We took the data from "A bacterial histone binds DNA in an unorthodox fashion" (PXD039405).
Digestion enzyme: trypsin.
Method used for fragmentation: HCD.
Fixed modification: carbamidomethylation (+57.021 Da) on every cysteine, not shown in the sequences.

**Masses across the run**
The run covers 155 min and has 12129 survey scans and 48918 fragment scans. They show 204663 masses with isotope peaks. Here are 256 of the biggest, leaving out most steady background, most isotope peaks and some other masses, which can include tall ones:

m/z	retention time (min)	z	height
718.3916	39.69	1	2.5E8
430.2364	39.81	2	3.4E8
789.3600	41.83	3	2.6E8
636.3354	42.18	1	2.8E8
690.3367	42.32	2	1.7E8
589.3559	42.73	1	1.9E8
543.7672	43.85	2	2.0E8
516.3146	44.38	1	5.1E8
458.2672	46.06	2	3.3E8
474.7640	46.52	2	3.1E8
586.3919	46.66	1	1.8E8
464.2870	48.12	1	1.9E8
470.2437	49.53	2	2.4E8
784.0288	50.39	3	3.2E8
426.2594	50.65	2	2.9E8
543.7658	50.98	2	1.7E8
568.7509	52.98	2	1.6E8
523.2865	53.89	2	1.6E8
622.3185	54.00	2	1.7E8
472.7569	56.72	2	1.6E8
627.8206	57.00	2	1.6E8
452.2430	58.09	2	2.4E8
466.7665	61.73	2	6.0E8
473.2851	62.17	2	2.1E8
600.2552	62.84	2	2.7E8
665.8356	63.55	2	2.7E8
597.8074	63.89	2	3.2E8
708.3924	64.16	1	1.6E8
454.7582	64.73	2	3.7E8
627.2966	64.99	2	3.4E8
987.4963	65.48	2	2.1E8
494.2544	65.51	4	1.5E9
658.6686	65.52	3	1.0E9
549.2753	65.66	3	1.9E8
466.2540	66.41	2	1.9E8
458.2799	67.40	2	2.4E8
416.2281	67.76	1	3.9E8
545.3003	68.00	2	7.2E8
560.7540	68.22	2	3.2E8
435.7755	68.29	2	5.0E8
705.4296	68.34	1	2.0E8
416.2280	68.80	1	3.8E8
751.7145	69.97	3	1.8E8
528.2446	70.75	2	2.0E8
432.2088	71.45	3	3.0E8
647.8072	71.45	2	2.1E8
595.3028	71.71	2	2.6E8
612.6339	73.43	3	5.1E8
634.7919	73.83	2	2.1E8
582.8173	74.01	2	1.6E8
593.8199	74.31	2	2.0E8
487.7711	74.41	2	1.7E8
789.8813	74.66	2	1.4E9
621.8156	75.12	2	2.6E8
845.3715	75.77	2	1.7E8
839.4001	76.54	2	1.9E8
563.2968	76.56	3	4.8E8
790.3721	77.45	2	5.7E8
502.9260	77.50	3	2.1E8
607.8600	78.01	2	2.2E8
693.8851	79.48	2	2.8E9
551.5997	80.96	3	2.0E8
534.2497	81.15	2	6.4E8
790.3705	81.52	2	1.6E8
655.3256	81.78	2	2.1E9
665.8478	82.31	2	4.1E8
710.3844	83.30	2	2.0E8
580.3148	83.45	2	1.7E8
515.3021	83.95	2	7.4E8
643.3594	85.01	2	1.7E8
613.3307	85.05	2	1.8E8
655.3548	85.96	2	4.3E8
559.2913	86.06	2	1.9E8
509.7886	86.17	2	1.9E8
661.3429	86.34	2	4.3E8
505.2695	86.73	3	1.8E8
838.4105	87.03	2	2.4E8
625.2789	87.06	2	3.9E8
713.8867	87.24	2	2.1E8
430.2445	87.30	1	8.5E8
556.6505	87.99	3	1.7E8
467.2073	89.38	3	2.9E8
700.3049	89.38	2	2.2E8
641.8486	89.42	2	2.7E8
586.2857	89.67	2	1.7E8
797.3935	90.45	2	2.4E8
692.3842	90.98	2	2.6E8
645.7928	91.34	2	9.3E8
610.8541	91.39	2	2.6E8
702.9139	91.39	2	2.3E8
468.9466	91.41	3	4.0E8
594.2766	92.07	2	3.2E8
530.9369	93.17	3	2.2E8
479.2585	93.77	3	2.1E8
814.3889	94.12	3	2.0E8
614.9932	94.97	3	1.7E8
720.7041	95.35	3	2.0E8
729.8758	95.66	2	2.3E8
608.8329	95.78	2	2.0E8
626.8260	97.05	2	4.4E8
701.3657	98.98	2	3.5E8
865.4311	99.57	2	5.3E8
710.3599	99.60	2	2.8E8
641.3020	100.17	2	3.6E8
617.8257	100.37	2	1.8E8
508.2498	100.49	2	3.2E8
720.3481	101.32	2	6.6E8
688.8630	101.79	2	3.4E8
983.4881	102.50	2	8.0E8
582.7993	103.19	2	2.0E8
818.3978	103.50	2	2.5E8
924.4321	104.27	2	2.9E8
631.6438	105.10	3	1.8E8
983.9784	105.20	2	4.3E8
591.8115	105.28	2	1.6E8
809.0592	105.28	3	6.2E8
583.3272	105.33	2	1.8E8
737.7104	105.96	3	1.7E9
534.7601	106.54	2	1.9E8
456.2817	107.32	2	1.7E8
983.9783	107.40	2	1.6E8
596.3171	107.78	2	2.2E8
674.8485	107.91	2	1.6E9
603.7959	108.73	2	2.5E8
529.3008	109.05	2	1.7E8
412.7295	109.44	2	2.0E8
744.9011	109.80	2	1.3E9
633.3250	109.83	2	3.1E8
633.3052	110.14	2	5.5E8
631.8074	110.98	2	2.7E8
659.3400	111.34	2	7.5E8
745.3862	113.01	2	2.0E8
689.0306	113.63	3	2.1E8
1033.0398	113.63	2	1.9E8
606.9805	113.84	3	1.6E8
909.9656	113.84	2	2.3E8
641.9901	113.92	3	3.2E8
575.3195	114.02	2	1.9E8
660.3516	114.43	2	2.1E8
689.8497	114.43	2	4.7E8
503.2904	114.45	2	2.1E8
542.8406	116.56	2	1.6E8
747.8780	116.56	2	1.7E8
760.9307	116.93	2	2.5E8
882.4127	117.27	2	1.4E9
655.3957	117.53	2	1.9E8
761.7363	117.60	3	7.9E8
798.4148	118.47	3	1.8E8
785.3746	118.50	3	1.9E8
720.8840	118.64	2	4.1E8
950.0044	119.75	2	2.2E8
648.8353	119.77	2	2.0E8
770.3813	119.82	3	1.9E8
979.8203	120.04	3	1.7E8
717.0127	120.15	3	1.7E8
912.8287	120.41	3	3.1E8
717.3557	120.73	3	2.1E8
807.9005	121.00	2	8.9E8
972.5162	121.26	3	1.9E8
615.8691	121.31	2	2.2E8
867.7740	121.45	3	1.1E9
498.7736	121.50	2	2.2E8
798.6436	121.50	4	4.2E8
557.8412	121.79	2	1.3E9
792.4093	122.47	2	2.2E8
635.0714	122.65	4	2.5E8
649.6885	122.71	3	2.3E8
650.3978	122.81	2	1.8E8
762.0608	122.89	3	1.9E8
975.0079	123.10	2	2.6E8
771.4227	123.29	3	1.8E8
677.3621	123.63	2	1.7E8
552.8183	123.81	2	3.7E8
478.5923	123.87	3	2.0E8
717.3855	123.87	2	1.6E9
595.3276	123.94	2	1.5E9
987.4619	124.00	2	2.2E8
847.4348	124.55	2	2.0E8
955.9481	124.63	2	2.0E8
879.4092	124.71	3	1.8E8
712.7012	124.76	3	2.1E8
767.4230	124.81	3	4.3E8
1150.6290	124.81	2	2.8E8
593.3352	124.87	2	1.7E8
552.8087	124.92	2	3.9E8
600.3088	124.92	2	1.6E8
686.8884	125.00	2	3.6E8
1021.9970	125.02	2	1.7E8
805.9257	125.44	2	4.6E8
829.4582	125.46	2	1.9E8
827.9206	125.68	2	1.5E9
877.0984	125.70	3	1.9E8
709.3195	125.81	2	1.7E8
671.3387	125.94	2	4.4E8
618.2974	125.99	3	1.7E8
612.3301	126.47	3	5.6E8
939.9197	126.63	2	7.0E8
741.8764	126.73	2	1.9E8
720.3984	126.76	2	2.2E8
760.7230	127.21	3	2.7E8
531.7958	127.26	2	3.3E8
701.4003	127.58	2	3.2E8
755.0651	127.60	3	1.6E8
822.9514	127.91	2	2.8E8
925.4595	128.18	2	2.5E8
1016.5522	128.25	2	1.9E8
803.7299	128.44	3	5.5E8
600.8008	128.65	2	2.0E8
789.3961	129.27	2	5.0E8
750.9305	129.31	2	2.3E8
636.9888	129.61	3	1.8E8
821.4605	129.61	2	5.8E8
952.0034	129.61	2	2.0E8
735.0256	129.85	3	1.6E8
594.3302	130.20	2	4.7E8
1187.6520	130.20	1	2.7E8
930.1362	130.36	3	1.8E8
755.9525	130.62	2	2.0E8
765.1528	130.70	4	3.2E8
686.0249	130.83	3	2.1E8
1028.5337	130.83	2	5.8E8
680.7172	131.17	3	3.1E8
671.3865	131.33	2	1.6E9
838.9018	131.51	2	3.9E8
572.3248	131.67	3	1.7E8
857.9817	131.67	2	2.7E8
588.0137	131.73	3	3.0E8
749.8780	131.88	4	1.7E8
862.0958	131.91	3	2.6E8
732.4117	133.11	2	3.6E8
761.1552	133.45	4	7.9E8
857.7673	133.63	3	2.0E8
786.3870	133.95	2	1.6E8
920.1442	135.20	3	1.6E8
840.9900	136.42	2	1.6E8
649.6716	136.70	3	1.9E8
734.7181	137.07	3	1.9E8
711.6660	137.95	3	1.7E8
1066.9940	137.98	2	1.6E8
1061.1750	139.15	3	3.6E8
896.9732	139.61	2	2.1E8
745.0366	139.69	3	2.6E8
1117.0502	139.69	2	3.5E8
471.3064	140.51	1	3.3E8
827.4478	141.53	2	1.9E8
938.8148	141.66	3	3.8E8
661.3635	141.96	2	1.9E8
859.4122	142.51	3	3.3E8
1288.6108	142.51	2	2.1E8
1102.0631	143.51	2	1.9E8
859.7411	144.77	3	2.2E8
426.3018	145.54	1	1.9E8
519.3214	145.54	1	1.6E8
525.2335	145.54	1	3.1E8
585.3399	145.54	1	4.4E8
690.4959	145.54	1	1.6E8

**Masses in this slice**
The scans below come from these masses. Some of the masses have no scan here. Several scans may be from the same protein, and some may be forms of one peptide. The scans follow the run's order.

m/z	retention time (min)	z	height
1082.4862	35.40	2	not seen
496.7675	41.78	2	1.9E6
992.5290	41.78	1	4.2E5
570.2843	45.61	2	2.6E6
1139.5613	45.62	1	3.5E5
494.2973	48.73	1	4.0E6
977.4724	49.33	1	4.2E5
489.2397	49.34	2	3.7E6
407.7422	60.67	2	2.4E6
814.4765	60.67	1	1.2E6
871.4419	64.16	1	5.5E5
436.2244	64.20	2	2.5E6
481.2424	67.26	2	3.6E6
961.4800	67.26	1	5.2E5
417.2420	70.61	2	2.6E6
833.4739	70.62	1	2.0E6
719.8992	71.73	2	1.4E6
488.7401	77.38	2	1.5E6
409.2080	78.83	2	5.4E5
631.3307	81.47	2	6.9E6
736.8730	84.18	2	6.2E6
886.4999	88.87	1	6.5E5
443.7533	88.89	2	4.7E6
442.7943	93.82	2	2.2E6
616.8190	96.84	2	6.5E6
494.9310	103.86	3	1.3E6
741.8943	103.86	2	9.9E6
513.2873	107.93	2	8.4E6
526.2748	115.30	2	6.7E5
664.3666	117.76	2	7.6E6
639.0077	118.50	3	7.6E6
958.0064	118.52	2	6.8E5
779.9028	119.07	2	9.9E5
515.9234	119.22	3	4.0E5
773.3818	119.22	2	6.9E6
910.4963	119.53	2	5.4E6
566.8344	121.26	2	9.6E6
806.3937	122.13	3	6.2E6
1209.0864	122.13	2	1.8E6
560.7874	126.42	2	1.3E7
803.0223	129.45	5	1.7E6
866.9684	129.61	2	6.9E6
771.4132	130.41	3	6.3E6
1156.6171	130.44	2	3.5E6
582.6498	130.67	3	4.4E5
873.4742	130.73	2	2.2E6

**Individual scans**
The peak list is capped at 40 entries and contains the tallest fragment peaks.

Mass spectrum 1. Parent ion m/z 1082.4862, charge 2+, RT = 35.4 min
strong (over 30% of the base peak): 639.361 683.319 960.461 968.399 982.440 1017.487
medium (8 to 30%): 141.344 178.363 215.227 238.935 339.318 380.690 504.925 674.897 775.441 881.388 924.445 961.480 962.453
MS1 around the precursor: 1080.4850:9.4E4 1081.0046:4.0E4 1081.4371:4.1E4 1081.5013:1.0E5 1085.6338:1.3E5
Peak labels: none made
Top candidate: no peptide assigned

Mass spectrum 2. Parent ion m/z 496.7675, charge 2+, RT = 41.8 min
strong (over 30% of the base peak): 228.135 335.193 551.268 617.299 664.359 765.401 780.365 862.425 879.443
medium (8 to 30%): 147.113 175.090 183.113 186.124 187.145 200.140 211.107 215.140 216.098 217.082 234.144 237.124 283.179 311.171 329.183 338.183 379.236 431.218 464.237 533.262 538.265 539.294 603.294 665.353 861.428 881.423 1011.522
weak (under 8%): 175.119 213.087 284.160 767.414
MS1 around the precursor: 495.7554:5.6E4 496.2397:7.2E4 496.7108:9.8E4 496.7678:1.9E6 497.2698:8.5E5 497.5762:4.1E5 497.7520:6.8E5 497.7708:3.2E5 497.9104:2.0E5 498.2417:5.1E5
Peak labels: y1 +K at 147.113 | y2 +S at 234.144 | y3 +T at 335.193 | y4 +E at 464.237 | y5 +S at 551.268 | y6 +I at 664.359 | y7 +T at 765.401 | y8 +N at 879.443 | b2 +IN at 228.135 | b3 +T at 329.183 | y5-H2O at 533.262 | y8-H2O at 861.428 | y8-NH3 at 862.425 | y8-H2O^2+ at 431.218 | b2-NH3 at 211.107 | b3-H2O at 311.171 | a2 at 200.140 | int. TI-CO at 187.145 | int. TI at 215.140 | int. NT at 216.098 | int. SE at 217.082
Top candidate: INTISETSK
Reliability: 99%
Runners-up: none

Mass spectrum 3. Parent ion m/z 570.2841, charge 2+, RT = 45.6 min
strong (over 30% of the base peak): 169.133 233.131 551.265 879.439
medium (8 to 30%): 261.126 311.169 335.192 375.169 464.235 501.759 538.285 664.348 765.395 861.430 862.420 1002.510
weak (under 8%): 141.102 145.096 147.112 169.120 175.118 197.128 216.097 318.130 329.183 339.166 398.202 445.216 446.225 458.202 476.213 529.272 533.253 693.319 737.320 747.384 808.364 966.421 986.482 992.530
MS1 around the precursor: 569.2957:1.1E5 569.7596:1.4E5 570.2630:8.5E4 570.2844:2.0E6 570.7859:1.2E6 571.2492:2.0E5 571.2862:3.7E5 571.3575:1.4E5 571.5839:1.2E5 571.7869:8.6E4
Relative to scan 2, the neutral mass is about 147.03 Da heavier. The peaks in common include that scan's y1, y3, y4, y5, y6, y7 and y8. Shifted by that mass: that scan's b2 to 375.169 (b3 here), b3 to 476.213 (b4 here).
Peak labels: y1 +K at 147.112 | y3 +TS at 335.192 | y4 +E at 464.235 | y5 +S at 551.265 | y6 +I at 664.348 | y7 +T at 765.395 | y8 +N at 879.439 | y9 +I at 992.530 | b2 +M[Oxidation]I at 261.126 | b3 +N at 375.169 | b4 +T at 476.213 | y4-H2O at 446.225 | y5-H2O at 533.253 | y7-H2O at 747.384 | y8-H2O at 861.430 | y8-NH3 at 862.420 | b2-CH4SO at 197.128 | b3-CH4SO at 311.169 | b4-H2O at 458.202 | a2 at 233.131 | p-CH4SO^2+ at 538.285 | int. NT at 216.097 | int. SET at 318.130 | int. INT at 329.183
Top candidate: M[Oxidation]INTISETSK
Reliability: 99%
Runners-up: none

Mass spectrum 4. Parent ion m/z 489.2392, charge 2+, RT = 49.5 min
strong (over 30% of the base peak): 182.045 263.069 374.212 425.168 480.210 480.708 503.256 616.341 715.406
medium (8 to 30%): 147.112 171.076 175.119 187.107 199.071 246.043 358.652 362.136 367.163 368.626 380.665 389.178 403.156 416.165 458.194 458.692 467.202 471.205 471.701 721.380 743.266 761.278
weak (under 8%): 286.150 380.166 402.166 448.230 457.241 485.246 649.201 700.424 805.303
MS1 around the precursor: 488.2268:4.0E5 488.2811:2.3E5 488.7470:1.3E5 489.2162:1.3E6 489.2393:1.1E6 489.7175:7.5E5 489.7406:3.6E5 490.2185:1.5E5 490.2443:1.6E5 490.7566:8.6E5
Peak labels: y1 +R at 175.119 | y3 +AQ at 374.212 | y4 +E at 503.256 | y5 +L at 616.341 | y6 +V at 715.406 | b2 +DM[Oxidation] at 263.069 | b3 +V at 362.136 | y2-NH3 at 286.150 | y4-H2O at 485.246 | b2-CH4SO at 199.071 | p-CH4SO^2+ at 457.241
Top candidate: DM[Oxidation]VLEAQR
Reliability: 99%
Runners-up: none

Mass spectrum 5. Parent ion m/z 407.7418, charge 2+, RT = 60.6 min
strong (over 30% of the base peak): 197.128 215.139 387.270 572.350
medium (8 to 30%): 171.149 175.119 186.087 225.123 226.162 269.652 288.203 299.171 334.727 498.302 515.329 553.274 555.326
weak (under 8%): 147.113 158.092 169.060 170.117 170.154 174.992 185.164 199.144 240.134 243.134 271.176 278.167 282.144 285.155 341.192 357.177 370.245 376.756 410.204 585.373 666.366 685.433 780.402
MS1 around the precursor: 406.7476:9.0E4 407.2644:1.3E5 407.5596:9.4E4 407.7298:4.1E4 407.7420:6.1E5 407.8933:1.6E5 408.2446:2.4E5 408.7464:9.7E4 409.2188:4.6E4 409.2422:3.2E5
Peak labels: y1 +R at 175.119 | y2 +L at 288.203 | y3 +V at 387.270 | y4 +Q at 515.329 | y5 +G at 572.350 | y6 +I at 685.433 | b2 +EI at 243.134 | y1-NH3 at 158.092 | y2-NH3 at 271.176 | y3-NH3 at 370.245 | y4-NH3 at 498.302 | y5-NH3 at 555.326 | y5-NH3^2+ at 278.167 | b2-H2O at 225.123 | b3-H2O at 282.144 | b4-H2O at 410.204 | a2 at 215.139 | int. GQ at 186.087 | int. GQV at 285.155 | int. IGQ at 299.171
Top candidate: EIGQVLR
Reliability: 99%
Runners-up: none

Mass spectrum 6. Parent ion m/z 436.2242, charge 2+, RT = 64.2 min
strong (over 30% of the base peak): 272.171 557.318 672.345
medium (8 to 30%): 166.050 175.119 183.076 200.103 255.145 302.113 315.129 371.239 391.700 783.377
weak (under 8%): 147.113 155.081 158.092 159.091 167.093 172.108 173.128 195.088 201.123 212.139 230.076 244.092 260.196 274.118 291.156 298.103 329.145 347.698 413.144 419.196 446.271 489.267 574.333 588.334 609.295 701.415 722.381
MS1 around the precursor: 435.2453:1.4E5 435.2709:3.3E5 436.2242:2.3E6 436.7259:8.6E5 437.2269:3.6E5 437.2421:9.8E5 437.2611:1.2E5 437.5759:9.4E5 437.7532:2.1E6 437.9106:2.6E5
Peak labels: y1 +R at 175.119 | y2 +P at 272.171 | y3 +V at 371.239 | y4 +W at 557.318 | y5 +D at 672.345 | b2 +AQ at 200.103 | b3 +D at 315.129 | y1-NH3 at 158.092 | y2-NH3 at 255.145 | y6-NH3 at 783.377 | y6-H2O^2+ at 391.700 | b2-NH3 at 183.076 | b3-NH3 at 298.103 | a2 at 172.108 | int. QD at 244.092 | int. DW-CO at 274.118 | int. DW at 302.113 | imm W at 159.091
Top candidate: AQDWVPR
Reliability: 99%
Runners-up: none

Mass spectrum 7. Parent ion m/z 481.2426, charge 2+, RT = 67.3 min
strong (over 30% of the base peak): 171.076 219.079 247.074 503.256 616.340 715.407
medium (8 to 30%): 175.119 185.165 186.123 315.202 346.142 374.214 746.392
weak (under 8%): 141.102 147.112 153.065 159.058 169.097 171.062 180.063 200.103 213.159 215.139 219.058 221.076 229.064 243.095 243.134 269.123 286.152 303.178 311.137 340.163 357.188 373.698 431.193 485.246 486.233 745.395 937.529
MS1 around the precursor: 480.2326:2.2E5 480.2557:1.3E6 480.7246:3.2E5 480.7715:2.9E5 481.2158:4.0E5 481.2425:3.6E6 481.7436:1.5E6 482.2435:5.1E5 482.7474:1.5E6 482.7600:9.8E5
Against scan 4, the neutral mass is about 15.99 Da lighter. The peaks in common include scan 4's y1, y3, y4, y5 and y6. Shifted by that mass: that scan's b2 to 247.074, b3 to 346.142.
Peak labels: y1 +R at 175.119 | y2 +Q at 303.178 | y3 +A at 374.214 | y4 +E at 503.256 | y5 +L at 616.340 | y6 +V at 715.407 | b2 +DM at 247.074 | b3 +V at 346.142 | y2-NH3 at 286.152 | y3-NH3 at 357.188 | y4-H2O at 485.246 | y4-NH3 at 486.233 | b2-H2O at 229.064 | a2 at 219.079 | int. VL-CO at 185.165 | int. AQ at 200.103 | int. VL at 213.159 | int. LE-CO at 215.139 | int. LE at 243.134
Top candidate: DMVLEAQR
Reliability: 99%
Runners-up: none

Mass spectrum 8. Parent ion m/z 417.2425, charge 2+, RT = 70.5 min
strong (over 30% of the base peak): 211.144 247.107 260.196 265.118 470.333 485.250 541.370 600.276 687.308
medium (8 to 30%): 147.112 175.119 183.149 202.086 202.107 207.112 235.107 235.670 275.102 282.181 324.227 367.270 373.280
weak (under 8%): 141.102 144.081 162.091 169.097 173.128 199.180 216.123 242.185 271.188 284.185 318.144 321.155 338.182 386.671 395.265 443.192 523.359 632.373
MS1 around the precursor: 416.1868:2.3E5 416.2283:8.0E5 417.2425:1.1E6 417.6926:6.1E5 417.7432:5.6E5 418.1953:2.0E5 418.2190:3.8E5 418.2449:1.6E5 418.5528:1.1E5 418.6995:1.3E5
Peak labels: y1 +K at 147.112 | y2 +I at 260.196 | y3 +L at 373.280 | y4 +P at 470.333 | y4^2+ at 235.670 | y5 +A at 541.370 | y5^2+ at 271.188 | y2-H2O at 242.185 | b2-H2O at 275.102 | b4-H2O at 443.192 | a2 at 265.118 | int. APL at 282.181 | int. PLI at 324.227 | int. APLI at 395.265
Top candidate: EYAPLIK
Reliability: 99%
Runners-up: none

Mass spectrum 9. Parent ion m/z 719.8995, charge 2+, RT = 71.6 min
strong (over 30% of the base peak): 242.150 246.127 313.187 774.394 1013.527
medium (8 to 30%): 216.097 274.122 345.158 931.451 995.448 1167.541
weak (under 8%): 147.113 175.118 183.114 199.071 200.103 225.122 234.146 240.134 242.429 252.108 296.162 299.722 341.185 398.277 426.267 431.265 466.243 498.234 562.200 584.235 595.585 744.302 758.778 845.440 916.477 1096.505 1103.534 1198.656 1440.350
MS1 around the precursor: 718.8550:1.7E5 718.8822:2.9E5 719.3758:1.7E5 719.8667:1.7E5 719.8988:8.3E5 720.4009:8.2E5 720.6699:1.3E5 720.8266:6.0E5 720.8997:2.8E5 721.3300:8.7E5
Peak labels: y1 +K at 147.113 | y7 at 774.394 | y8 +A at 845.440 | y9 +A at 916.477 | y10 +P at 1013.527 | b2 +LQ at 242.150 | b3 +A at 313.187 | b4 +L at 426.267 | b2-NH3 at 225.122 | b3-NH3 at 296.162 | a4 at 398.277 | int. QA at 200.103 | int. PAA at 240.134
Top candidate: LQALPAAPTTAQEK
Reliability: 99%
Runners-up: none
Likely co-fragmented peptide: CIATPDM[Oxidation]MATVSK [z=2] - y2 at 234.146 | b2 at 274.122 | b3 at 345.158 | y9 at 995.448 | y10 at 1096.505 | y11 at 1167.541

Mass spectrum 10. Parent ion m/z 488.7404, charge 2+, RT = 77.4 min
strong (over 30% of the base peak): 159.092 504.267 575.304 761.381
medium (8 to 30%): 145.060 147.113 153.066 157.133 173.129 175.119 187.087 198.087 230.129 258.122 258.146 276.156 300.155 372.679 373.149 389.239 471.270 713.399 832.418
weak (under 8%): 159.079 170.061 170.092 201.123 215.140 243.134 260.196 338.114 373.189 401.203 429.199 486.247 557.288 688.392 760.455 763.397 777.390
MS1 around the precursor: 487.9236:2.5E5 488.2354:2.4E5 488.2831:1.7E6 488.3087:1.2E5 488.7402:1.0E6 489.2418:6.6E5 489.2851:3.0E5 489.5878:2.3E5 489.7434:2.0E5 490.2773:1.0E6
Peak labels: y1 +K at 147.113 | y2 +E at 276.156 | y3 +L at 389.239 | y4 +D at 504.267 | y5 +A at 575.304 | y6 +W at 761.381 | y7 +A at 832.418 | b2 +GS at 145.060 | y2-H2O at 258.146 | y5-H2O at 557.288 | y6-NH3^2+ at 372.679 | b3-H2O at 198.087 | int. LE-CO at 215.140 | int. AW-CO at 230.129 | int. LE at 243.134 | int. AW at 258.122 | int. ADL at 300.155 | int. WAD at 373.149 | int. ADLE at 429.199 | imm W at 159.092
Top candidate: GSAWADLEK
Reliability: 99%
Runners-up: none

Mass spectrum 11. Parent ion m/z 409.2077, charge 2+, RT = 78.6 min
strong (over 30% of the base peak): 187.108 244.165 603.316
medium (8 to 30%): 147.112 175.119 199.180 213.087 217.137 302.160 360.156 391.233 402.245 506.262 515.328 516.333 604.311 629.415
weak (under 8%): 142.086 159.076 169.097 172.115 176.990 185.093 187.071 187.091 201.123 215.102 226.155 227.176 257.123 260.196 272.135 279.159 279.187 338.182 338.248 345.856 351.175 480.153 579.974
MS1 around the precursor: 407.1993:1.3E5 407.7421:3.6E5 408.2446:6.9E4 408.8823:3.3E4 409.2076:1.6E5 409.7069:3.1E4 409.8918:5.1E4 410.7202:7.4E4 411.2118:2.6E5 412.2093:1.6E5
Peak labels: none made
Top candidate: unidentified

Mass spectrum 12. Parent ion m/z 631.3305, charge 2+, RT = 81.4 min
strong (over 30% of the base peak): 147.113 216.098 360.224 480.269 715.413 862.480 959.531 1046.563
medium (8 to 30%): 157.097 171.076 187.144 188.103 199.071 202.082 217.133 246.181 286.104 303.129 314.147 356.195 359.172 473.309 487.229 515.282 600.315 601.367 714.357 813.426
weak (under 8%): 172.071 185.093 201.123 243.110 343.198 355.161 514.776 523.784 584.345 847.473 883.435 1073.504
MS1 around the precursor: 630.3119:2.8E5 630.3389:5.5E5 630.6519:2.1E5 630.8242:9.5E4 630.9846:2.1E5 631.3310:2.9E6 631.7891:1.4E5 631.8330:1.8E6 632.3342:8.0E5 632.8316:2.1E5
Peak labels: y1 +K at 147.113 | y2 +V at 246.181 | y3 +N at 360.224 | y4 +L at 473.309 | y5 +Q at 601.367 | y6 +N at 715.413 | y7 +F at 862.480 | y8 +P at 959.531 | y8^2+ at 480.269 | y9 +S at 1046.563 | y9^2+ at 523.784 | b2 +TN at 216.098 | b3 +S at 303.129 | y3-NH3 at 343.198 | y5-NH3 at 584.345 | y9-H2O^2+ at 514.776 | b2-NH3 at 199.071 | b3-NH3 at 286.104 | a2 at 188.103 | int. SP-CO at 157.097 | int. SP at 185.093 | int. NS at 202.082 | int. NQ at 243.110 | int. NQL at 356.195 | int. PFN at 359.172 | int. PFNQ at 487.229 | int. PFNQL at 600.315 | int. PFNQLN at 714.357
Top candidate: TNSPFNQLNVK
Reliability: 99%
Runners-up: none

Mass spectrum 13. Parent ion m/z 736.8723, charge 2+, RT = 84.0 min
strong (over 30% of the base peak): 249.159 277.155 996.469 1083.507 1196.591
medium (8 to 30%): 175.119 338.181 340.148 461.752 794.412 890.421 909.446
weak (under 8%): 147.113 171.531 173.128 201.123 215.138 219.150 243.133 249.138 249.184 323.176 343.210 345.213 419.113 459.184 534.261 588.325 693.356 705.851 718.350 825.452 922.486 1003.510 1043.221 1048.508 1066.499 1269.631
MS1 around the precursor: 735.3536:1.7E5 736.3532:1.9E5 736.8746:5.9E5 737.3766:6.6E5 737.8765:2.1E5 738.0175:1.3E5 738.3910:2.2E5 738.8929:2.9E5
Peak labels: y1 +R at 175.119 | y2 +Y at 338.181 | y5 +NQI at 693.356 | y6 +T at 794.412 | y7 +D at 909.446 | y8 +S at 996.469 | y9 +S at 1083.507 | y10 +I at 1196.591 | b2 +IY at 277.155 | a2 at 249.159 | int. IS-CO at 173.128 | int. IS at 201.123 | int. DTNQ at 459.184
Top candidate: IYISSDTNQIYR
Reliability: 99%
Runners-up: none

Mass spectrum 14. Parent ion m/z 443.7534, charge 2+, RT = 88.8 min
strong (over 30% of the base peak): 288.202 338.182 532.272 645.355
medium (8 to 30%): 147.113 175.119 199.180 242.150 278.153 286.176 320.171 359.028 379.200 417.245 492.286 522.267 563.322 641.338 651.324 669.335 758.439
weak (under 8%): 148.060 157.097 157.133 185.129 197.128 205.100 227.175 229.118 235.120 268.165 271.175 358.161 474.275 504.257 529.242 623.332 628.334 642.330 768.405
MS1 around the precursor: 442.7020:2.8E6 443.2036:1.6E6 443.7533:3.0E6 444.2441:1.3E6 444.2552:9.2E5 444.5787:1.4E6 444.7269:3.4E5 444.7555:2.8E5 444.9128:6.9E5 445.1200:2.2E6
Peak labels: y1 +R at 175.119 | y2 +L at 288.202 | y3 +E at 417.245 | y4 +D at 532.272 | y5 +L at 645.355 | y6 +I at 758.439 | b3 +GAI at 242.150 | y2-NH3 at 271.175 | y5-NH3 at 628.334 | int. AI-CO at 157.133 | int. AI at 185.129 | int. IL-CO at 199.180 | int. IL at 227.175 | int. LD at 229.118 | int. LDE at 358.161
Top candidate: GAILDELR
Reliability: 99%
Runners-up: none

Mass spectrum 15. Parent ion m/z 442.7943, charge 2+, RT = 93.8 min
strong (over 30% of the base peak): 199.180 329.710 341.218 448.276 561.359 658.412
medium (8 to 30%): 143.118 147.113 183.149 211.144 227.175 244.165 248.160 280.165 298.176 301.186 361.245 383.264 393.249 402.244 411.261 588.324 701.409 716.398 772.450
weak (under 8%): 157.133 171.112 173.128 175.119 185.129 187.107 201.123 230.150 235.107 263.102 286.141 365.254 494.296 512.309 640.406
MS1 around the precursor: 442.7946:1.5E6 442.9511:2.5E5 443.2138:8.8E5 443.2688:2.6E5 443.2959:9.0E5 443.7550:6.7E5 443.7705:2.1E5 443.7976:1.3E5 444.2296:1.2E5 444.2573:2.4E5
Peak labels: y1 +K at 147.113 | y2 +T at 248.160 | y3 +I at 361.245 | y4 +S at 448.276 | y5 +L at 561.359 | y6 +P at 658.412 | y6^2+ at 329.710 | b2 +LL at 227.175 | y2-H2O at 230.150 | y6-H2O at 640.406 | a2 at 199.180 | int. LS-CO at 173.128 | int. LP-CO at 183.149 | int. LS at 201.123 | int. LP at 211.144 | int. PLS-H2O at 280.165 | int. PLS at 298.176 | int. LPLS at 411.261 | int. PLSIT at 512.309
Top candidate: LLPLSITK
Reliability: 99%
Runners-up: none

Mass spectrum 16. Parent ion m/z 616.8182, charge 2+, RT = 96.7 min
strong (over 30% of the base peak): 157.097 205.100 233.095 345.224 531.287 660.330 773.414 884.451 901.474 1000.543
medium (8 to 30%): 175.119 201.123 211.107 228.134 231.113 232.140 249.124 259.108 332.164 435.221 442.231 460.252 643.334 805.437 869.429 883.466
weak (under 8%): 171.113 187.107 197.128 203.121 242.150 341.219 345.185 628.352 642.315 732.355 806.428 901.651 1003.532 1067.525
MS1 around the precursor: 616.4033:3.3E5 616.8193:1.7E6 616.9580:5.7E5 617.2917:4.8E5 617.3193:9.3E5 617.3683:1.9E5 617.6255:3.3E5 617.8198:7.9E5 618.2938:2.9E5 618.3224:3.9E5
Peak labels: y1 +R at 175.119 | y2 +G at 232.140 | y3 +L at 345.224 | y4 +D at 460.252 | y5 +A at 531.287 | y6 +E at 660.330 | y7 +L at 773.414 | y8 +Q at 901.474 | y9 +V at 1000.543 | b2 +TM at 233.095 | b3 +V at 332.164 | y6-H2O at 642.315 | y8-H2O at 883.466 | y8-NH3 at 884.451 | y8-H2O^2+ at 442.231 | a2 at 205.100 | int. LG at 171.113 | int. VQ at 228.134 | int. QL at 242.150 | int. VQL at 341.219
Top candidate: TMVQLEADLGR
Reliability: 99%
Runners-up: none

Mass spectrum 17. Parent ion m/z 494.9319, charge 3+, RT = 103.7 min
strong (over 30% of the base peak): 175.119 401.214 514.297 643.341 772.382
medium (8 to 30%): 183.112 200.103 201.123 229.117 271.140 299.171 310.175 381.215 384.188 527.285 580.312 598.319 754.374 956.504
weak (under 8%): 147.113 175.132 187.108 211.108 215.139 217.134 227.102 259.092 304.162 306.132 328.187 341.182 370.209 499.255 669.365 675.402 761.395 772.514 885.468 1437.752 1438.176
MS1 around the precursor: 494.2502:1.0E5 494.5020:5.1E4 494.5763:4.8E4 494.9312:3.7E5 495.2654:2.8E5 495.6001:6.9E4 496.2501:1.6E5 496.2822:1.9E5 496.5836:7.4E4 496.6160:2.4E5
Peak labels: y1 +R at 175.119 | y2 +E at 304.162 | y3 +P at 401.214 | y4 +L at 514.297 | y5 +E at 643.341 | y6 +E at 772.382 | y7 +I at 885.468 | y8 +A at 956.504 | b2 +EV at 229.117 | b3 +V at 328.187 | b5 +AQ at 527.285 | b6 +A at 598.319 | y3-NH3 at 384.188 | y6-H2O at 754.374 | b2-H2O at 211.108 | b3-H2O at 310.175 | b4-H2O at 381.215 | b6-H2O at 580.312 | a2 at 201.123 | int. AQ at 200.103 | int. PE at 227.102 | int. EE at 259.092 | int. AQA at 271.140 | int. VAQ at 299.171 | int. VAQA at 370.209
Top candidate: EVVAQAIEELPER
Reliability: 99%
Runners-up: none

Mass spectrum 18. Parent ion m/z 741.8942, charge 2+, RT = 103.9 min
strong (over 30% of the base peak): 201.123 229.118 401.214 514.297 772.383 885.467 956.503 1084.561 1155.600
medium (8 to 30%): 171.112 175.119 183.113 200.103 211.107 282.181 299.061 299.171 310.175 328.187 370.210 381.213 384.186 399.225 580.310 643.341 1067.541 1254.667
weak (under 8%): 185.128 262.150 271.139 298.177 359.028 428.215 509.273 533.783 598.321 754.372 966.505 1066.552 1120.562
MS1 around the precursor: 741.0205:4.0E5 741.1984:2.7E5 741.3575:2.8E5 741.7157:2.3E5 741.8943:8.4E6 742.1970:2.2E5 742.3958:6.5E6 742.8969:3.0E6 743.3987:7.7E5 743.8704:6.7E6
The same neutral mass as scan 17, in a different charge state and at about the same time. The peaks in common include scan 17's b6, y1, y3, y4, y5, y6, y7 and y8.
Peak labels: y1 +R at 175.119 | y3 +PE at 401.214 | y4 +L at 514.297 | y5 +E at 643.341 | y6 +E at 772.383 | y7 +I at 885.467 | y8 +A at 956.503 | y9 +Q at 1084.561 | y10 +A at 1155.600 | y11 +V at 1254.667 | b2 +EV at 229.118 | b3 +V at 328.187 | b4 +A at 399.225 | b6 +QA at 598.321 | y3-NH3 at 384.186 | y6-H2O at 754.372 | y9-H2O at 1066.552 | y9-NH3 at 1067.541 | y9-H2O^2+ at 533.783 | b2-H2O at 211.107 | b3-H2O at 310.175 | b4-H2O at 381.213 | b5-H2O at 509.273 | b6-H2O at 580.310 | a2 at 201.123 | int. VA at 171.112 | int. AI at 185.128 | int. AQ at 200.103 | int. AQA at 271.139 | int. VAQ at 299.171 | int. VAQA at 370.210
Top candidate: EVVAQAIEELPER
Reliability: 99%
Runners-up: none

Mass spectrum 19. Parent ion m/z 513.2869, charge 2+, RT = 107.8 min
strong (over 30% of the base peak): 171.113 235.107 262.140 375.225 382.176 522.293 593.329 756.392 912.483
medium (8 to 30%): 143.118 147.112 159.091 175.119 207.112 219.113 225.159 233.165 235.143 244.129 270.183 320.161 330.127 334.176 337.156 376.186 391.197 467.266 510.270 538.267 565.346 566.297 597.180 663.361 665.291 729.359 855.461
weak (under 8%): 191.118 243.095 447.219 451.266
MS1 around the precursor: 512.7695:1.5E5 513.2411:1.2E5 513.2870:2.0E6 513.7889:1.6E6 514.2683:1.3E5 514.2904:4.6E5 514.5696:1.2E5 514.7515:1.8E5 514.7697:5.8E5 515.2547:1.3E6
Peak labels: y1 +K at 147.112 | y2 +D at 262.140 | y3 +I at 375.225 | y4 +F at 522.293 | y5 +A at 593.329 | y6 +Y at 756.392 | y7 +V at 855.461 | y8 +G at 912.483 | b2 +LG at 171.113 | b3 +V at 270.183 | y2-H2O at 244.129 | a2 at 143.118 | int. AF-CO at 191.118 | int. YA-CO at 207.112 | int. AF at 219.113 | int. YA at 235.107 | int. GVY at 320.161 | int. VYA at 334.176 | int. FID at 376.186 | int. YAF at 382.176 | int. GVYA at 391.197
Top candidate: LGVYAFIDK
Reliability: 99%
Runners-up: none

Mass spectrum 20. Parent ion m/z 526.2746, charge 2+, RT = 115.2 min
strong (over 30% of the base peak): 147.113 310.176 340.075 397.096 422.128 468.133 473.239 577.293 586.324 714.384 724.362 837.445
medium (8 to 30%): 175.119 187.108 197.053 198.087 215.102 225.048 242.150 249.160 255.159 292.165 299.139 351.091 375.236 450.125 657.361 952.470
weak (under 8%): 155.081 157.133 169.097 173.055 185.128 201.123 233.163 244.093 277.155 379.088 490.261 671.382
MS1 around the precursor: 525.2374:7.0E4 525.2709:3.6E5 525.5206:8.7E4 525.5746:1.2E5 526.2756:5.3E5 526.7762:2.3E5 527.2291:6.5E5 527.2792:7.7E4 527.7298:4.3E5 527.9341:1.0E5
Peak labels: y1 +R at 175.119 | y3 +LS at 375.236 | y4 +D at 490.261 | y5 +S at 577.293 | y6 +F at 724.362 | y7 +L at 837.445 | y8 +D at 952.470 | b2 +VD at 215.102 | y4-NH3 at 473.239 | b3-H2O at 310.176 | a2 at 187.108
Top candidate: VDLFSDLSR
Reliability: 99%
Runners-up: none

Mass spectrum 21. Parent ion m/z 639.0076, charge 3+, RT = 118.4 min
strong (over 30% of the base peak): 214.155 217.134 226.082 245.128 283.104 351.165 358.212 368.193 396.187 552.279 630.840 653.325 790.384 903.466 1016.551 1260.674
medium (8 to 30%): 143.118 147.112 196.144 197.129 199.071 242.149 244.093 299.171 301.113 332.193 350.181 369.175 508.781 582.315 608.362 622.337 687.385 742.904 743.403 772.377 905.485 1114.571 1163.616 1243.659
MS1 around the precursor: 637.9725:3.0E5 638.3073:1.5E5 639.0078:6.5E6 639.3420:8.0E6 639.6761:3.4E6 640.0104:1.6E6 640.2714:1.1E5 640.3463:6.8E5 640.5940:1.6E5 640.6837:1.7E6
Peak labels: y1 +K at 147.112 | y3 +GQ at 332.193 | y5 +GY at 552.279 | y6 +T at 653.325 | y7 +H at 790.384 | y8 +I at 903.466 | y9 +I at 1016.551 | y9^2+ at 508.781 | y10 +F at 1163.616 | y10^2+ at 582.315 | y11 +P at 1260.674 | y11^2+ at 630.840 | y12^2+ +I at 687.385 | b2 +EN at 244.093 | b3 +G at 301.113 | y7-H2O at 772.377 | y13-NH3^2+ at 742.904 | b2-H2O at 226.082 | b3-H2O at 283.104 | b4-H2O at 396.187 | int. LQ-CO at 214.155 | int. PF-CO at 217.134 | int. LQ at 242.149 | int. PF at 245.128 | int. GLQ at 299.171 | int. IPF at 358.212 | y13-NH3^2+ isotope at 743.403
Top candidate: ENGLQIPFIIHTGYGQK
Reliability: 99%
Runners-up: none

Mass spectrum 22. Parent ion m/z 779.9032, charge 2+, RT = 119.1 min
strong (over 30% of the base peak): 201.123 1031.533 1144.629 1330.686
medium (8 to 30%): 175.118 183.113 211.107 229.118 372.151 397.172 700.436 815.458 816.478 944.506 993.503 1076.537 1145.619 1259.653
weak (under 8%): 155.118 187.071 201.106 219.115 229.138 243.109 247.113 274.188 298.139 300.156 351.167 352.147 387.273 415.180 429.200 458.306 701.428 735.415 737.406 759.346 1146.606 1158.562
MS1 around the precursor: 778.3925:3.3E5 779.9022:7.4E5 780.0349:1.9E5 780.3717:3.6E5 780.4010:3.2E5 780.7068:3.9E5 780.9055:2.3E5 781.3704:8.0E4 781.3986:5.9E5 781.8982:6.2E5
Peak labels: y1 +R at 175.118 | y2 +V at 274.188 | y3 +I at 387.273 | y4 +A at 458.306 | y6 +EL at 700.436 | y7 +D at 815.458 | y8 +E at 944.506 | y9 +S at 1031.533 | y10 +L at 1144.629 | y11 +D at 1259.653 | y12 +A at 1330.686 | b2 +EV at 229.118 | b3 +A at 300.156 | b4 +D at 415.180 | b2-H2O at 211.107 | b4-H2O at 397.172 | a2 at 201.123 | int. AD at 187.071 | int. DELA at 429.200
Top candidate: EVADLSEDELAIVR
Reliability: 99%
Runners-up: none

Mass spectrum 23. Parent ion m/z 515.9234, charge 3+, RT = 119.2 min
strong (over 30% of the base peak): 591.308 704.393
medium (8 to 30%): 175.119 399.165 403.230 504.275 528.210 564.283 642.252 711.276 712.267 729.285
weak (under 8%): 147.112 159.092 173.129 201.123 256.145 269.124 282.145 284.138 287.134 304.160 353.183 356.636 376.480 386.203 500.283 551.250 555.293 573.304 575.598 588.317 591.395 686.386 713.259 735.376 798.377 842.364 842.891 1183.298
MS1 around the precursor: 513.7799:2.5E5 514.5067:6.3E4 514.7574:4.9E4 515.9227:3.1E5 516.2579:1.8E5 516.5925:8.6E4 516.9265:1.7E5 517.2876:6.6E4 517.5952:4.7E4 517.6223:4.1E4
Peak labels: y1 +R at 175.119 | y2 +E at 304.160 | y3 +V at 403.230 | y4 +T at 504.275 | y5 +S at 591.308 | y6 +I at 704.393 | b2 +PW at 284.138 | b3 +D at 399.165 | b4 +E at 528.210 | b5 +N at 642.252 | b6 +S at 729.285 | b7 +L at 842.364 | y2-NH3 at 287.134 | y3-NH3 at 386.203 | y5-H2O at 573.304 | y6-H2O at 686.386 | b6-H2O at 711.276 | b6-NH3 at 712.267 | a2 at 256.145 | int. SL-CO at 173.129 | int. SL at 201.123 | imm W at 159.092
Top candidate: PWDENSLISTVER
Reliability: 99%
Runners-up: none

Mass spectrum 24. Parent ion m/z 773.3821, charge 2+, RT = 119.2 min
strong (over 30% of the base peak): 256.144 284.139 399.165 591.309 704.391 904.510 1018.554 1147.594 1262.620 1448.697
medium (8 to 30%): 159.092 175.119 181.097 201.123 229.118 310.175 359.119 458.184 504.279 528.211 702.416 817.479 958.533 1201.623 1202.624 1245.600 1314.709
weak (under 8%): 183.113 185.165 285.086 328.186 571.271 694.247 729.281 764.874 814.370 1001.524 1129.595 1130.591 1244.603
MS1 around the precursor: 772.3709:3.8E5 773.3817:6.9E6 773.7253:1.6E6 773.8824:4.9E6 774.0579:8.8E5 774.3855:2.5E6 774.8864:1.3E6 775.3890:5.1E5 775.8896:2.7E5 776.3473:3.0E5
The same neutral mass as scan 23, in a different charge state and at about the same time. Recurring here: that scan's b2, b3, b4, b6, y1, y4, y5 and y6.
Peak labels: y1 +R at 175.119 | y4 +TVE at 504.279 | y5 +S at 591.309 | y6 +I at 704.391 | y7 +L at 817.479 | y8 +S at 904.510 | y9 +N at 1018.554 | y10 +E at 1147.594 | y11 +D at 1262.620 | y12 +W at 1448.697 | b2 +PW at 284.139 | b3 +D at 399.165 | b4 +E at 528.211 | b6 +NS at 729.281 | y9-NH3 at 1001.524 | y10-H2O at 1129.595 | y11-H2O at 1244.603 | y11-NH3 at 1245.600 | a2 at 256.144 | p-NH3^2+ at 764.874 | int. SL-H2O at 183.113 | int. SL at 201.123 | int. VE at 229.118 | int. DEN at 359.119 | imm W at 159.092 | y10-H2O isotope at 1130.591
Top candidate: PWDENSLISTVER
Reliability: 99%
Runners-up: none

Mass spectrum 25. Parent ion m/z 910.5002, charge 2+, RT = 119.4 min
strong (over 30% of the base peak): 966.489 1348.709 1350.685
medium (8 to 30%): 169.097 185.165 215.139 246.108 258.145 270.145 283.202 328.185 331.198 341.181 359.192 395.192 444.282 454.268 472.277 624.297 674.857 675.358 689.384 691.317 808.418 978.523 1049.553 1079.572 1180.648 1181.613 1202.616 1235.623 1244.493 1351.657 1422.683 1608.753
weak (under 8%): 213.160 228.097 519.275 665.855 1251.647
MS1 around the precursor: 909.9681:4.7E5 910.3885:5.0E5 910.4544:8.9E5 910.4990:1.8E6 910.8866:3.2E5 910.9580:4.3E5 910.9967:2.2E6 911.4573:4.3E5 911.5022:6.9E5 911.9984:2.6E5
Peak labels: y5 at 519.275 | y7 +GI at 689.384 | y10 +GGY at 966.489 | y11 +L at 1079.572 | y13 +AT at 1251.647 | y14 +P at 1348.709 | y14^2+ at 674.857 | b2 +IT at 215.139 | b4 +SG at 359.192 | b5 +L at 472.277 | y14-H2O^2+ at 665.855 | b4-H2O at 341.181 | b5-H2O at 454.268 | a4 at 331.198 | a5 at 444.282 | int. PA at 169.097 | int. TSG-H2O at 228.097 | int. TSG at 246.108 | int. SGL at 258.145 | int. PAT at 270.145 | y14^2+ isotope at 675.358
Top candidate: ITSGLPATLGGYGISDAVK
Reliability: 90%
Runners-up: none
Likely co-fragmented peptide: IVNAADDAAGLAISENFK [z=2] - b2 at 213.160 | y5 at 624.297 | y7 at 808.418 | y9 at 978.523 | y12 at 1235.623

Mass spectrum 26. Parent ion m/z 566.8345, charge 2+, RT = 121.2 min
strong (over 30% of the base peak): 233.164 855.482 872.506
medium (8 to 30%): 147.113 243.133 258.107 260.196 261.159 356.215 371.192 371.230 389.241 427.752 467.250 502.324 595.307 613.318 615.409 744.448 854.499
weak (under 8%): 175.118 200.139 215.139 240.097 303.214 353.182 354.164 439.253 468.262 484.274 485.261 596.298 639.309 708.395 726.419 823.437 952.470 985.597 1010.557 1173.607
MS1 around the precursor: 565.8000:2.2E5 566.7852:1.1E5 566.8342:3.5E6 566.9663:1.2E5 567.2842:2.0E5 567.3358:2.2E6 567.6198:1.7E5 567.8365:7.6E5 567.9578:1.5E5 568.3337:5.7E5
Peak labels: y1 +K at 147.113 | y2 +L at 260.196 | y3 +E at 389.241 | y4 +I at 502.324 | y5 +L at 615.409 | y6 +E at 744.448 | y7 +Q at 872.506 | y8 +I at 985.597 | b2 +FI at 261.159 | y3-H2O at 371.230 | y7-H2O at 854.499 | y7-NH3 at 855.482 | y7-H2O^2+ at 427.752 | b6-H2O at 726.419 | a2 at 233.164 | int. EL-CO at 215.139 | int. QE-H2O at 240.097 | int. EL at 243.133 | int. QE at 258.107 | int. IQE-H2O at 353.182 | int. ELI at 356.215 | int. IQE at 371.192 | int. IQEL at 484.274 | int. ELIE at 485.261
Top candidate: FIQELIELK
Reliability: 99%
Runners-up: none

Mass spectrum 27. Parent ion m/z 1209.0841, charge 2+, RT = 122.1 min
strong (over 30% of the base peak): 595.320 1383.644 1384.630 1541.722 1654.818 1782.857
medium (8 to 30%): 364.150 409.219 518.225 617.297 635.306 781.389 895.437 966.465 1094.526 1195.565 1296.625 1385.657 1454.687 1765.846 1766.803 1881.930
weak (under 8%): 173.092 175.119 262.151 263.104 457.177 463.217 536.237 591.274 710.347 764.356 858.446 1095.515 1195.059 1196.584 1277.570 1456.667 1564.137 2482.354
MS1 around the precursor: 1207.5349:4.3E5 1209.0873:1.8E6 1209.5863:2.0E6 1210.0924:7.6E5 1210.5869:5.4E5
Peak labels: y1 +R at 175.119 | y2 +S at 262.151 | y3 +F at 409.219 | y5 +SV at 595.320 | y6 +D at 710.347 | y7 +A at 781.389 | y8 +N at 895.437 | y9 +A at 966.465 | y10 +Q at 1094.526 | y11 +T at 1195.565 | y12 +T at 1296.625 | y13 +S at 1383.644 | y14 +A at 1454.687 | y15 +S at 1541.722 | y16 +I at 1654.818 | y17 +Q at 1782.857 | y18 +V at 1881.930 | b2 +TA at 173.092 | b5 +TDF at 536.237 | b6 +V at 635.306 | y7-NH3 at 764.356 | y17-NH3 at 1765.846 | b5-H2O at 518.225 | b6-H2O at 617.297 | b8-H2O at 858.446 | int. DF at 263.104 | int. TDF at 364.150 | int. TDFV at 463.217
Top candidate: TATDFVQISASTTQANADSVFSR
Reliability: 99%
Runners-up: none

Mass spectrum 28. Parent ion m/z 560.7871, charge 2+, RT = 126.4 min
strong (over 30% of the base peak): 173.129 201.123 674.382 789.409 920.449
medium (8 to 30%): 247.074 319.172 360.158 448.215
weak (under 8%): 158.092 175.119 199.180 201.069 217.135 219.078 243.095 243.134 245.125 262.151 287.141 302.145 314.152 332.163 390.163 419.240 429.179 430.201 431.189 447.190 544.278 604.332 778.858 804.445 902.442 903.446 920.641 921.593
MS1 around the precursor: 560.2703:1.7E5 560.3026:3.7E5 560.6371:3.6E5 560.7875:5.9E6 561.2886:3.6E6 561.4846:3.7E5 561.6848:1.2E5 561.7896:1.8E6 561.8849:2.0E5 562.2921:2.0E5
Peak labels: y1 +R at 175.119 | y2 +S at 262.151 | y3 +G at 319.172 | y4 +E at 448.215 | y6 +IL at 674.382 | y7 +D at 789.409 | y8 +M at 920.449 | b2 +SI at 201.123 | b3 +M at 332.163 | b4 +D at 447.190 | y1-NH3 at 158.092 | y2-NH3 at 245.125 | y3-NH3 at 302.145 | y4-H2O at 430.201 | y4-NH3 at 431.189 | y5-NH3 at 544.278 | y8-H2O at 902.442 | b3-H2O at 314.152 | b4-H2O at 429.179 | a2 at 173.129 | int. MD-CO at 219.078 | int. LE at 243.134 | int. MD at 247.074 | int. IMD at 360.158
Top candidate: SIMDILEGSR
Reliability: 99%
Runners-up: none

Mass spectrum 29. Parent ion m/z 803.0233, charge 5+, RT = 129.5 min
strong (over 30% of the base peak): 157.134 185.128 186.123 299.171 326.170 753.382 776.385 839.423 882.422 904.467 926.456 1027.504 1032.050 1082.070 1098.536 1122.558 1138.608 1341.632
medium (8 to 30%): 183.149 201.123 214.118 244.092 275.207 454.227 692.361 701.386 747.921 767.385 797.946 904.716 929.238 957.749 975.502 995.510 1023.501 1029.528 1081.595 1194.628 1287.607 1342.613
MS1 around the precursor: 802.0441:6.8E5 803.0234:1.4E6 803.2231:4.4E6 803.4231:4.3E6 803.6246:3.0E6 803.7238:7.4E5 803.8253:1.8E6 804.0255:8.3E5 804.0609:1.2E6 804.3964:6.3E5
Peak labels: y2 +KK at 275.207 | y6 at 692.361 | y7 +F at 839.423 | y8 +S at 926.456 | y9 +T at 1027.504 | y10 +A at 1098.536 | y12 +DQ at 1341.632 | y14^2+ +PI at 776.385 | b2 +AL at 185.128 | b3 +N at 299.171 | y14-H2O^2+ at 767.385 | a2 at 157.134 | int. PID at 326.170 | int. PIDQ at 454.227
Top candidate: ALNVSIDEFHDLVNQVRPVSLLPIDQATSFSNTDKK
Reliability: 90%
Runners-up: none

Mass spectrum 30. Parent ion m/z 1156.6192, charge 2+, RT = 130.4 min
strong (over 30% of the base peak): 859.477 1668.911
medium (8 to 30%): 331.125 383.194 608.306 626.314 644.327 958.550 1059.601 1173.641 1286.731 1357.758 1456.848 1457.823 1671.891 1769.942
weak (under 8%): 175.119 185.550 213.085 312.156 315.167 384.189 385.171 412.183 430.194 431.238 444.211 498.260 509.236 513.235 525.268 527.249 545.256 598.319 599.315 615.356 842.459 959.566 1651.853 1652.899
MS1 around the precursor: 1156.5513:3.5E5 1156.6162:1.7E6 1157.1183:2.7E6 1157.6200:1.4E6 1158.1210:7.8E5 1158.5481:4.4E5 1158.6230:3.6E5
Peak labels: y1 +R at 175.119 | y4 +NAA at 431.238 | y6 +AI at 615.356 | y8 +PF at 859.477 | y9 +V at 958.550 | y10 +T at 1059.601 | y11 +N at 1173.641 | y12 +I at 1286.731 | y13 +A at 1357.758 | y14 +V at 1456.848 | y16 +PD at 1668.911 | y17 +T at 1769.942 | b4 at 315.167 | b5 +D at 430.194 | b7 +LT at 644.327 | y8-NH3 at 842.459 | b5-H2O at 412.183 | b6-H2O at 525.268 | b7-H2O at 626.314 | int. PDV at 312.156 | int. GGTD at 331.125 | int. PDVA at 383.194
Top candidate: VGGTDLTPDVAINTVPFAINAAR
Reliability: 99%
Runners-up: none

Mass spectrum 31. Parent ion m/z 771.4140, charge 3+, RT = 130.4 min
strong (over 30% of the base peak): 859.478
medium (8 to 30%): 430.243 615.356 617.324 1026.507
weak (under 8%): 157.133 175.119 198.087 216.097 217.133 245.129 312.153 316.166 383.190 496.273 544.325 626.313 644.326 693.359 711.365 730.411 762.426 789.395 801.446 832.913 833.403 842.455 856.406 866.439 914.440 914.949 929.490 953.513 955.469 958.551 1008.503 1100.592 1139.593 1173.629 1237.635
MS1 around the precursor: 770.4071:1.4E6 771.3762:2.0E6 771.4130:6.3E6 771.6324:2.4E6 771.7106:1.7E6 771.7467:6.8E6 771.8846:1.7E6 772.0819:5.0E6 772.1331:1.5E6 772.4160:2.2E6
The same neutral mass as scan 30, in a different charge state and at about the same time. The peaks in common include that scan's b7, y1, y6, y8, y9 and y11.
Peak labels: y1 +R at 175.119 | y5 at 544.325 | y6 +A at 615.356 | y7 +F at 762.426 | y8 +P at 859.478 | y8^2+ at 430.243 | y9 +V at 958.551 | y11 +NT at 1173.629 | b7 at 644.326 | b9 +PD at 856.406 | b10 +V at 955.469 | b11 +A at 1026.507 | b12 +I at 1139.593 | y8-NH3 at 842.455 | b7-H2O at 626.313 | b11-H2O at 1008.503 | int. NT-H2O at 198.087 | int. NT at 216.097 | int. PF-CO at 217.133 | int. PF at 245.129 | int. PDV at 312.153 | int. PFA at 316.166 | int. PDVA at 383.190 | int. PDVAI at 496.273
Top candidate: VGGTDLTPDVAINTVPFAINAAR
Reliability: 99%
Runners-up: none

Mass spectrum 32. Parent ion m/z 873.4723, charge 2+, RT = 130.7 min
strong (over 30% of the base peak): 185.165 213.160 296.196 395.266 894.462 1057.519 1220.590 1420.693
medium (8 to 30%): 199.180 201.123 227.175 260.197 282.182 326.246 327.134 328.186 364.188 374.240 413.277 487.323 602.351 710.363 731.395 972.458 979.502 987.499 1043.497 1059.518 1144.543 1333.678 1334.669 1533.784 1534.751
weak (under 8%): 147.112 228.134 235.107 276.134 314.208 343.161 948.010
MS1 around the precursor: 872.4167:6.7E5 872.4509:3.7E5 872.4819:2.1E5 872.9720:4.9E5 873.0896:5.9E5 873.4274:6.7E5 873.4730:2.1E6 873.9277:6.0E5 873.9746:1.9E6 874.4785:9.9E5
Peak labels: y1 +K at 147.112 | y2 +L at 260.197 | y3 +N at 374.240 | y4 +L at 487.323 | y5 +D at 602.351 | y6 +E at 731.395 | y7 +Y at 894.462 | y8 +Y at 1057.519 | y9 +Y at 1220.590 | y10 +L at 1333.678 | y11 +S at 1420.693 | y12 +L at 1533.784 | b2 +LV at 213.160 | b3 +L at 326.246 | b4 +S at 413.277 | b4-H2O at 395.266 | a2 at 185.165 | int. LS at 201.123 | int. LN at 228.134 | int. LSL-H2O at 296.196 | int. LSL at 314.208 | int. YY at 327.134 | int. DLN at 343.161 | int. SLY at 364.188
Top candidate: LVLSLYYYEDLNLK
Reliability: 99%
Runners-up: none

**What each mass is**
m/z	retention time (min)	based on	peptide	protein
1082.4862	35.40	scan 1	not assigned	-
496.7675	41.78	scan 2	INTISETSK	Putative response regulatory protein (Q6MNB3)
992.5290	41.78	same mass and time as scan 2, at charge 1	INTISETSK	Putative response regulatory protein (Q6MNB3)
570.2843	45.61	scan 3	M[Oxidation]INTISETSK	Putative response regulatory protein (Q6MNB3)
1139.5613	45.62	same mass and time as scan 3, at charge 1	M[Oxidation]INTISETSK	Putative response regulatory protein (Q6MNB3)
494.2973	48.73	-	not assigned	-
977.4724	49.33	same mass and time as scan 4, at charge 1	DM[Oxidation]VLEAQR	Putative response regulatory protein (Q6MNB3)
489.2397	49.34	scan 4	DM[Oxidation]VLEAQR	Putative response regulatory protein (Q6MNB3)
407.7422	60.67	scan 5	EIGQVLR	fliA
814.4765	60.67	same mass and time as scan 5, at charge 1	EIGQVLR	fliA
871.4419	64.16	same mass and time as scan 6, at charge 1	AQDWVPR	fliA
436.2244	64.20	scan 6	AQDWVPR	fliA
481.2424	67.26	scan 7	DMVLEAQR	Putative response regulatory protein (Q6MNB3)
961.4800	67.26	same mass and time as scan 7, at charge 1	DMVLEAQR	Putative response regulatory protein (Q6MNB3)
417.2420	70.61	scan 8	EYAPLIK	fliA
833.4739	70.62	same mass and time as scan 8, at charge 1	EYAPLIK	fliA
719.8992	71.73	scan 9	LQALPAAPTTAQEK	macB
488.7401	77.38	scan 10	GSAWADLEK	dapF
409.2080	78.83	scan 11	not assigned	-
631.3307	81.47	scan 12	TNSPFNQLNVK	fliA
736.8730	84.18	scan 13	IYISSDTNQIYR	Cell wall surface anchor family protein (Q6MIH5)
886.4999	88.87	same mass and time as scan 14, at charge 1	GAILDELR	fliA
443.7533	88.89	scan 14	GAILDELR	fliA
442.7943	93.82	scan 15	LLPLSITK	dapF
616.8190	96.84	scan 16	TMVQLEADLGR	fliA
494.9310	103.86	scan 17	EVVAQAIEELPER	fliA
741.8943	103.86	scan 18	EVVAQAIEELPER	fliA
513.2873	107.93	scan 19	LGVYAFIDK	Putative response regulatory protein (Q6MNB3)
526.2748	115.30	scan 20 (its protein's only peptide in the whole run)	VDLFSDLSR	Zinc-regulated TonB-dependent outer membrane receptor (Q6MI10) (rests on one peptide)
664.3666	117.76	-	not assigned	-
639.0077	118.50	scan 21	ENGLQIPFIIHTGYGQK	Putative response regulatory protein (Q6MNB3)
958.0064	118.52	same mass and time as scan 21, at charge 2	ENGLQIPFIIHTGYGQK	Putative response regulatory protein (Q6MNB3)
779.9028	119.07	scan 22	EVADLSEDELAIVR	macB
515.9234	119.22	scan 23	PWDENSLISTVER	Putative response regulatory protein (Q6MNB3)
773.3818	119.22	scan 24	PWDENSLISTVER	Putative response regulatory protein (Q6MNB3)
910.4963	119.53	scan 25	ITSGLPATLGGYGISDAVK	Cell wall surface anchor family protein (Q6MIH5)
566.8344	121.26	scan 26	FIQELIELK	dapF
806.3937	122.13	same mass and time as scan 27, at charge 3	TATDFVQISASTTQANADSVFSR	Cell wall surface anchor family protein (Q6MIH5)
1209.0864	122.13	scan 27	TATDFVQISASTTQANADSVFSR	Cell wall surface anchor family protein (Q6MIH5)
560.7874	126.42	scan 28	SIMDILEGSR	fliA
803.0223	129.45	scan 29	ALNVSIDEFHDLVNQVRPVSLLPIDQATSFSNTDKK	fliA
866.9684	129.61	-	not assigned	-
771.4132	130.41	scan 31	VGGTDLTPDVAINTVPFAINAAR	Cell wall surface anchor family protein (Q6MIH5)
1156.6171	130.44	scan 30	VGGTDLTPDVAINTVPFAINAAR	Cell wall surface anchor family protein (Q6MIH5)
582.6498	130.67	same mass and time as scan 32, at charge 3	LVLSLYYYEDLNLK	fliA
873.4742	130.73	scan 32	LVLSLYYYEDLNLK	fliA

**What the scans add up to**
- Scans 2, 3, 4, 7, 19, 21, 23 and 24: 6 peptides of Putative response regulatory protein (Bd1347, Q6MNB3). These scans cover residues 18-27 and 95-141 of its 152 residues.
- Scans 5, 6, 8, 12, 14, 16, 17, 18, 28, 29 and 32: 10 peptides of RNA polymerase sigma factor (fliA, Q6MI54). These scans cover residues 29-35, 87-101, 113-123, 133-189, 193-205 and 208-228 of its 261 residues.
- Scans 9 and 22: 2 peptides of Macrolide export ATP-binding/permease protein MacB (macB, Q6MPX9). These scans cover residues 68-81 and 222-235 of its 650 residues.
- Scans 10, 15 and 26: 3 peptides of Diaminopimelate epimerase (dapF, Q6MRN0). These scans cover residues 4-11, 27-35 and 138-146 of its 285 residues.
- Scans 13, 25, 27, 30 and 31: 4 peptides of Cell wall surface anchor family protein (Bd3182, Q6MIH5). These scans cover residues 124-146, 151-173, 353-371 and 396-407 of its 922 residues.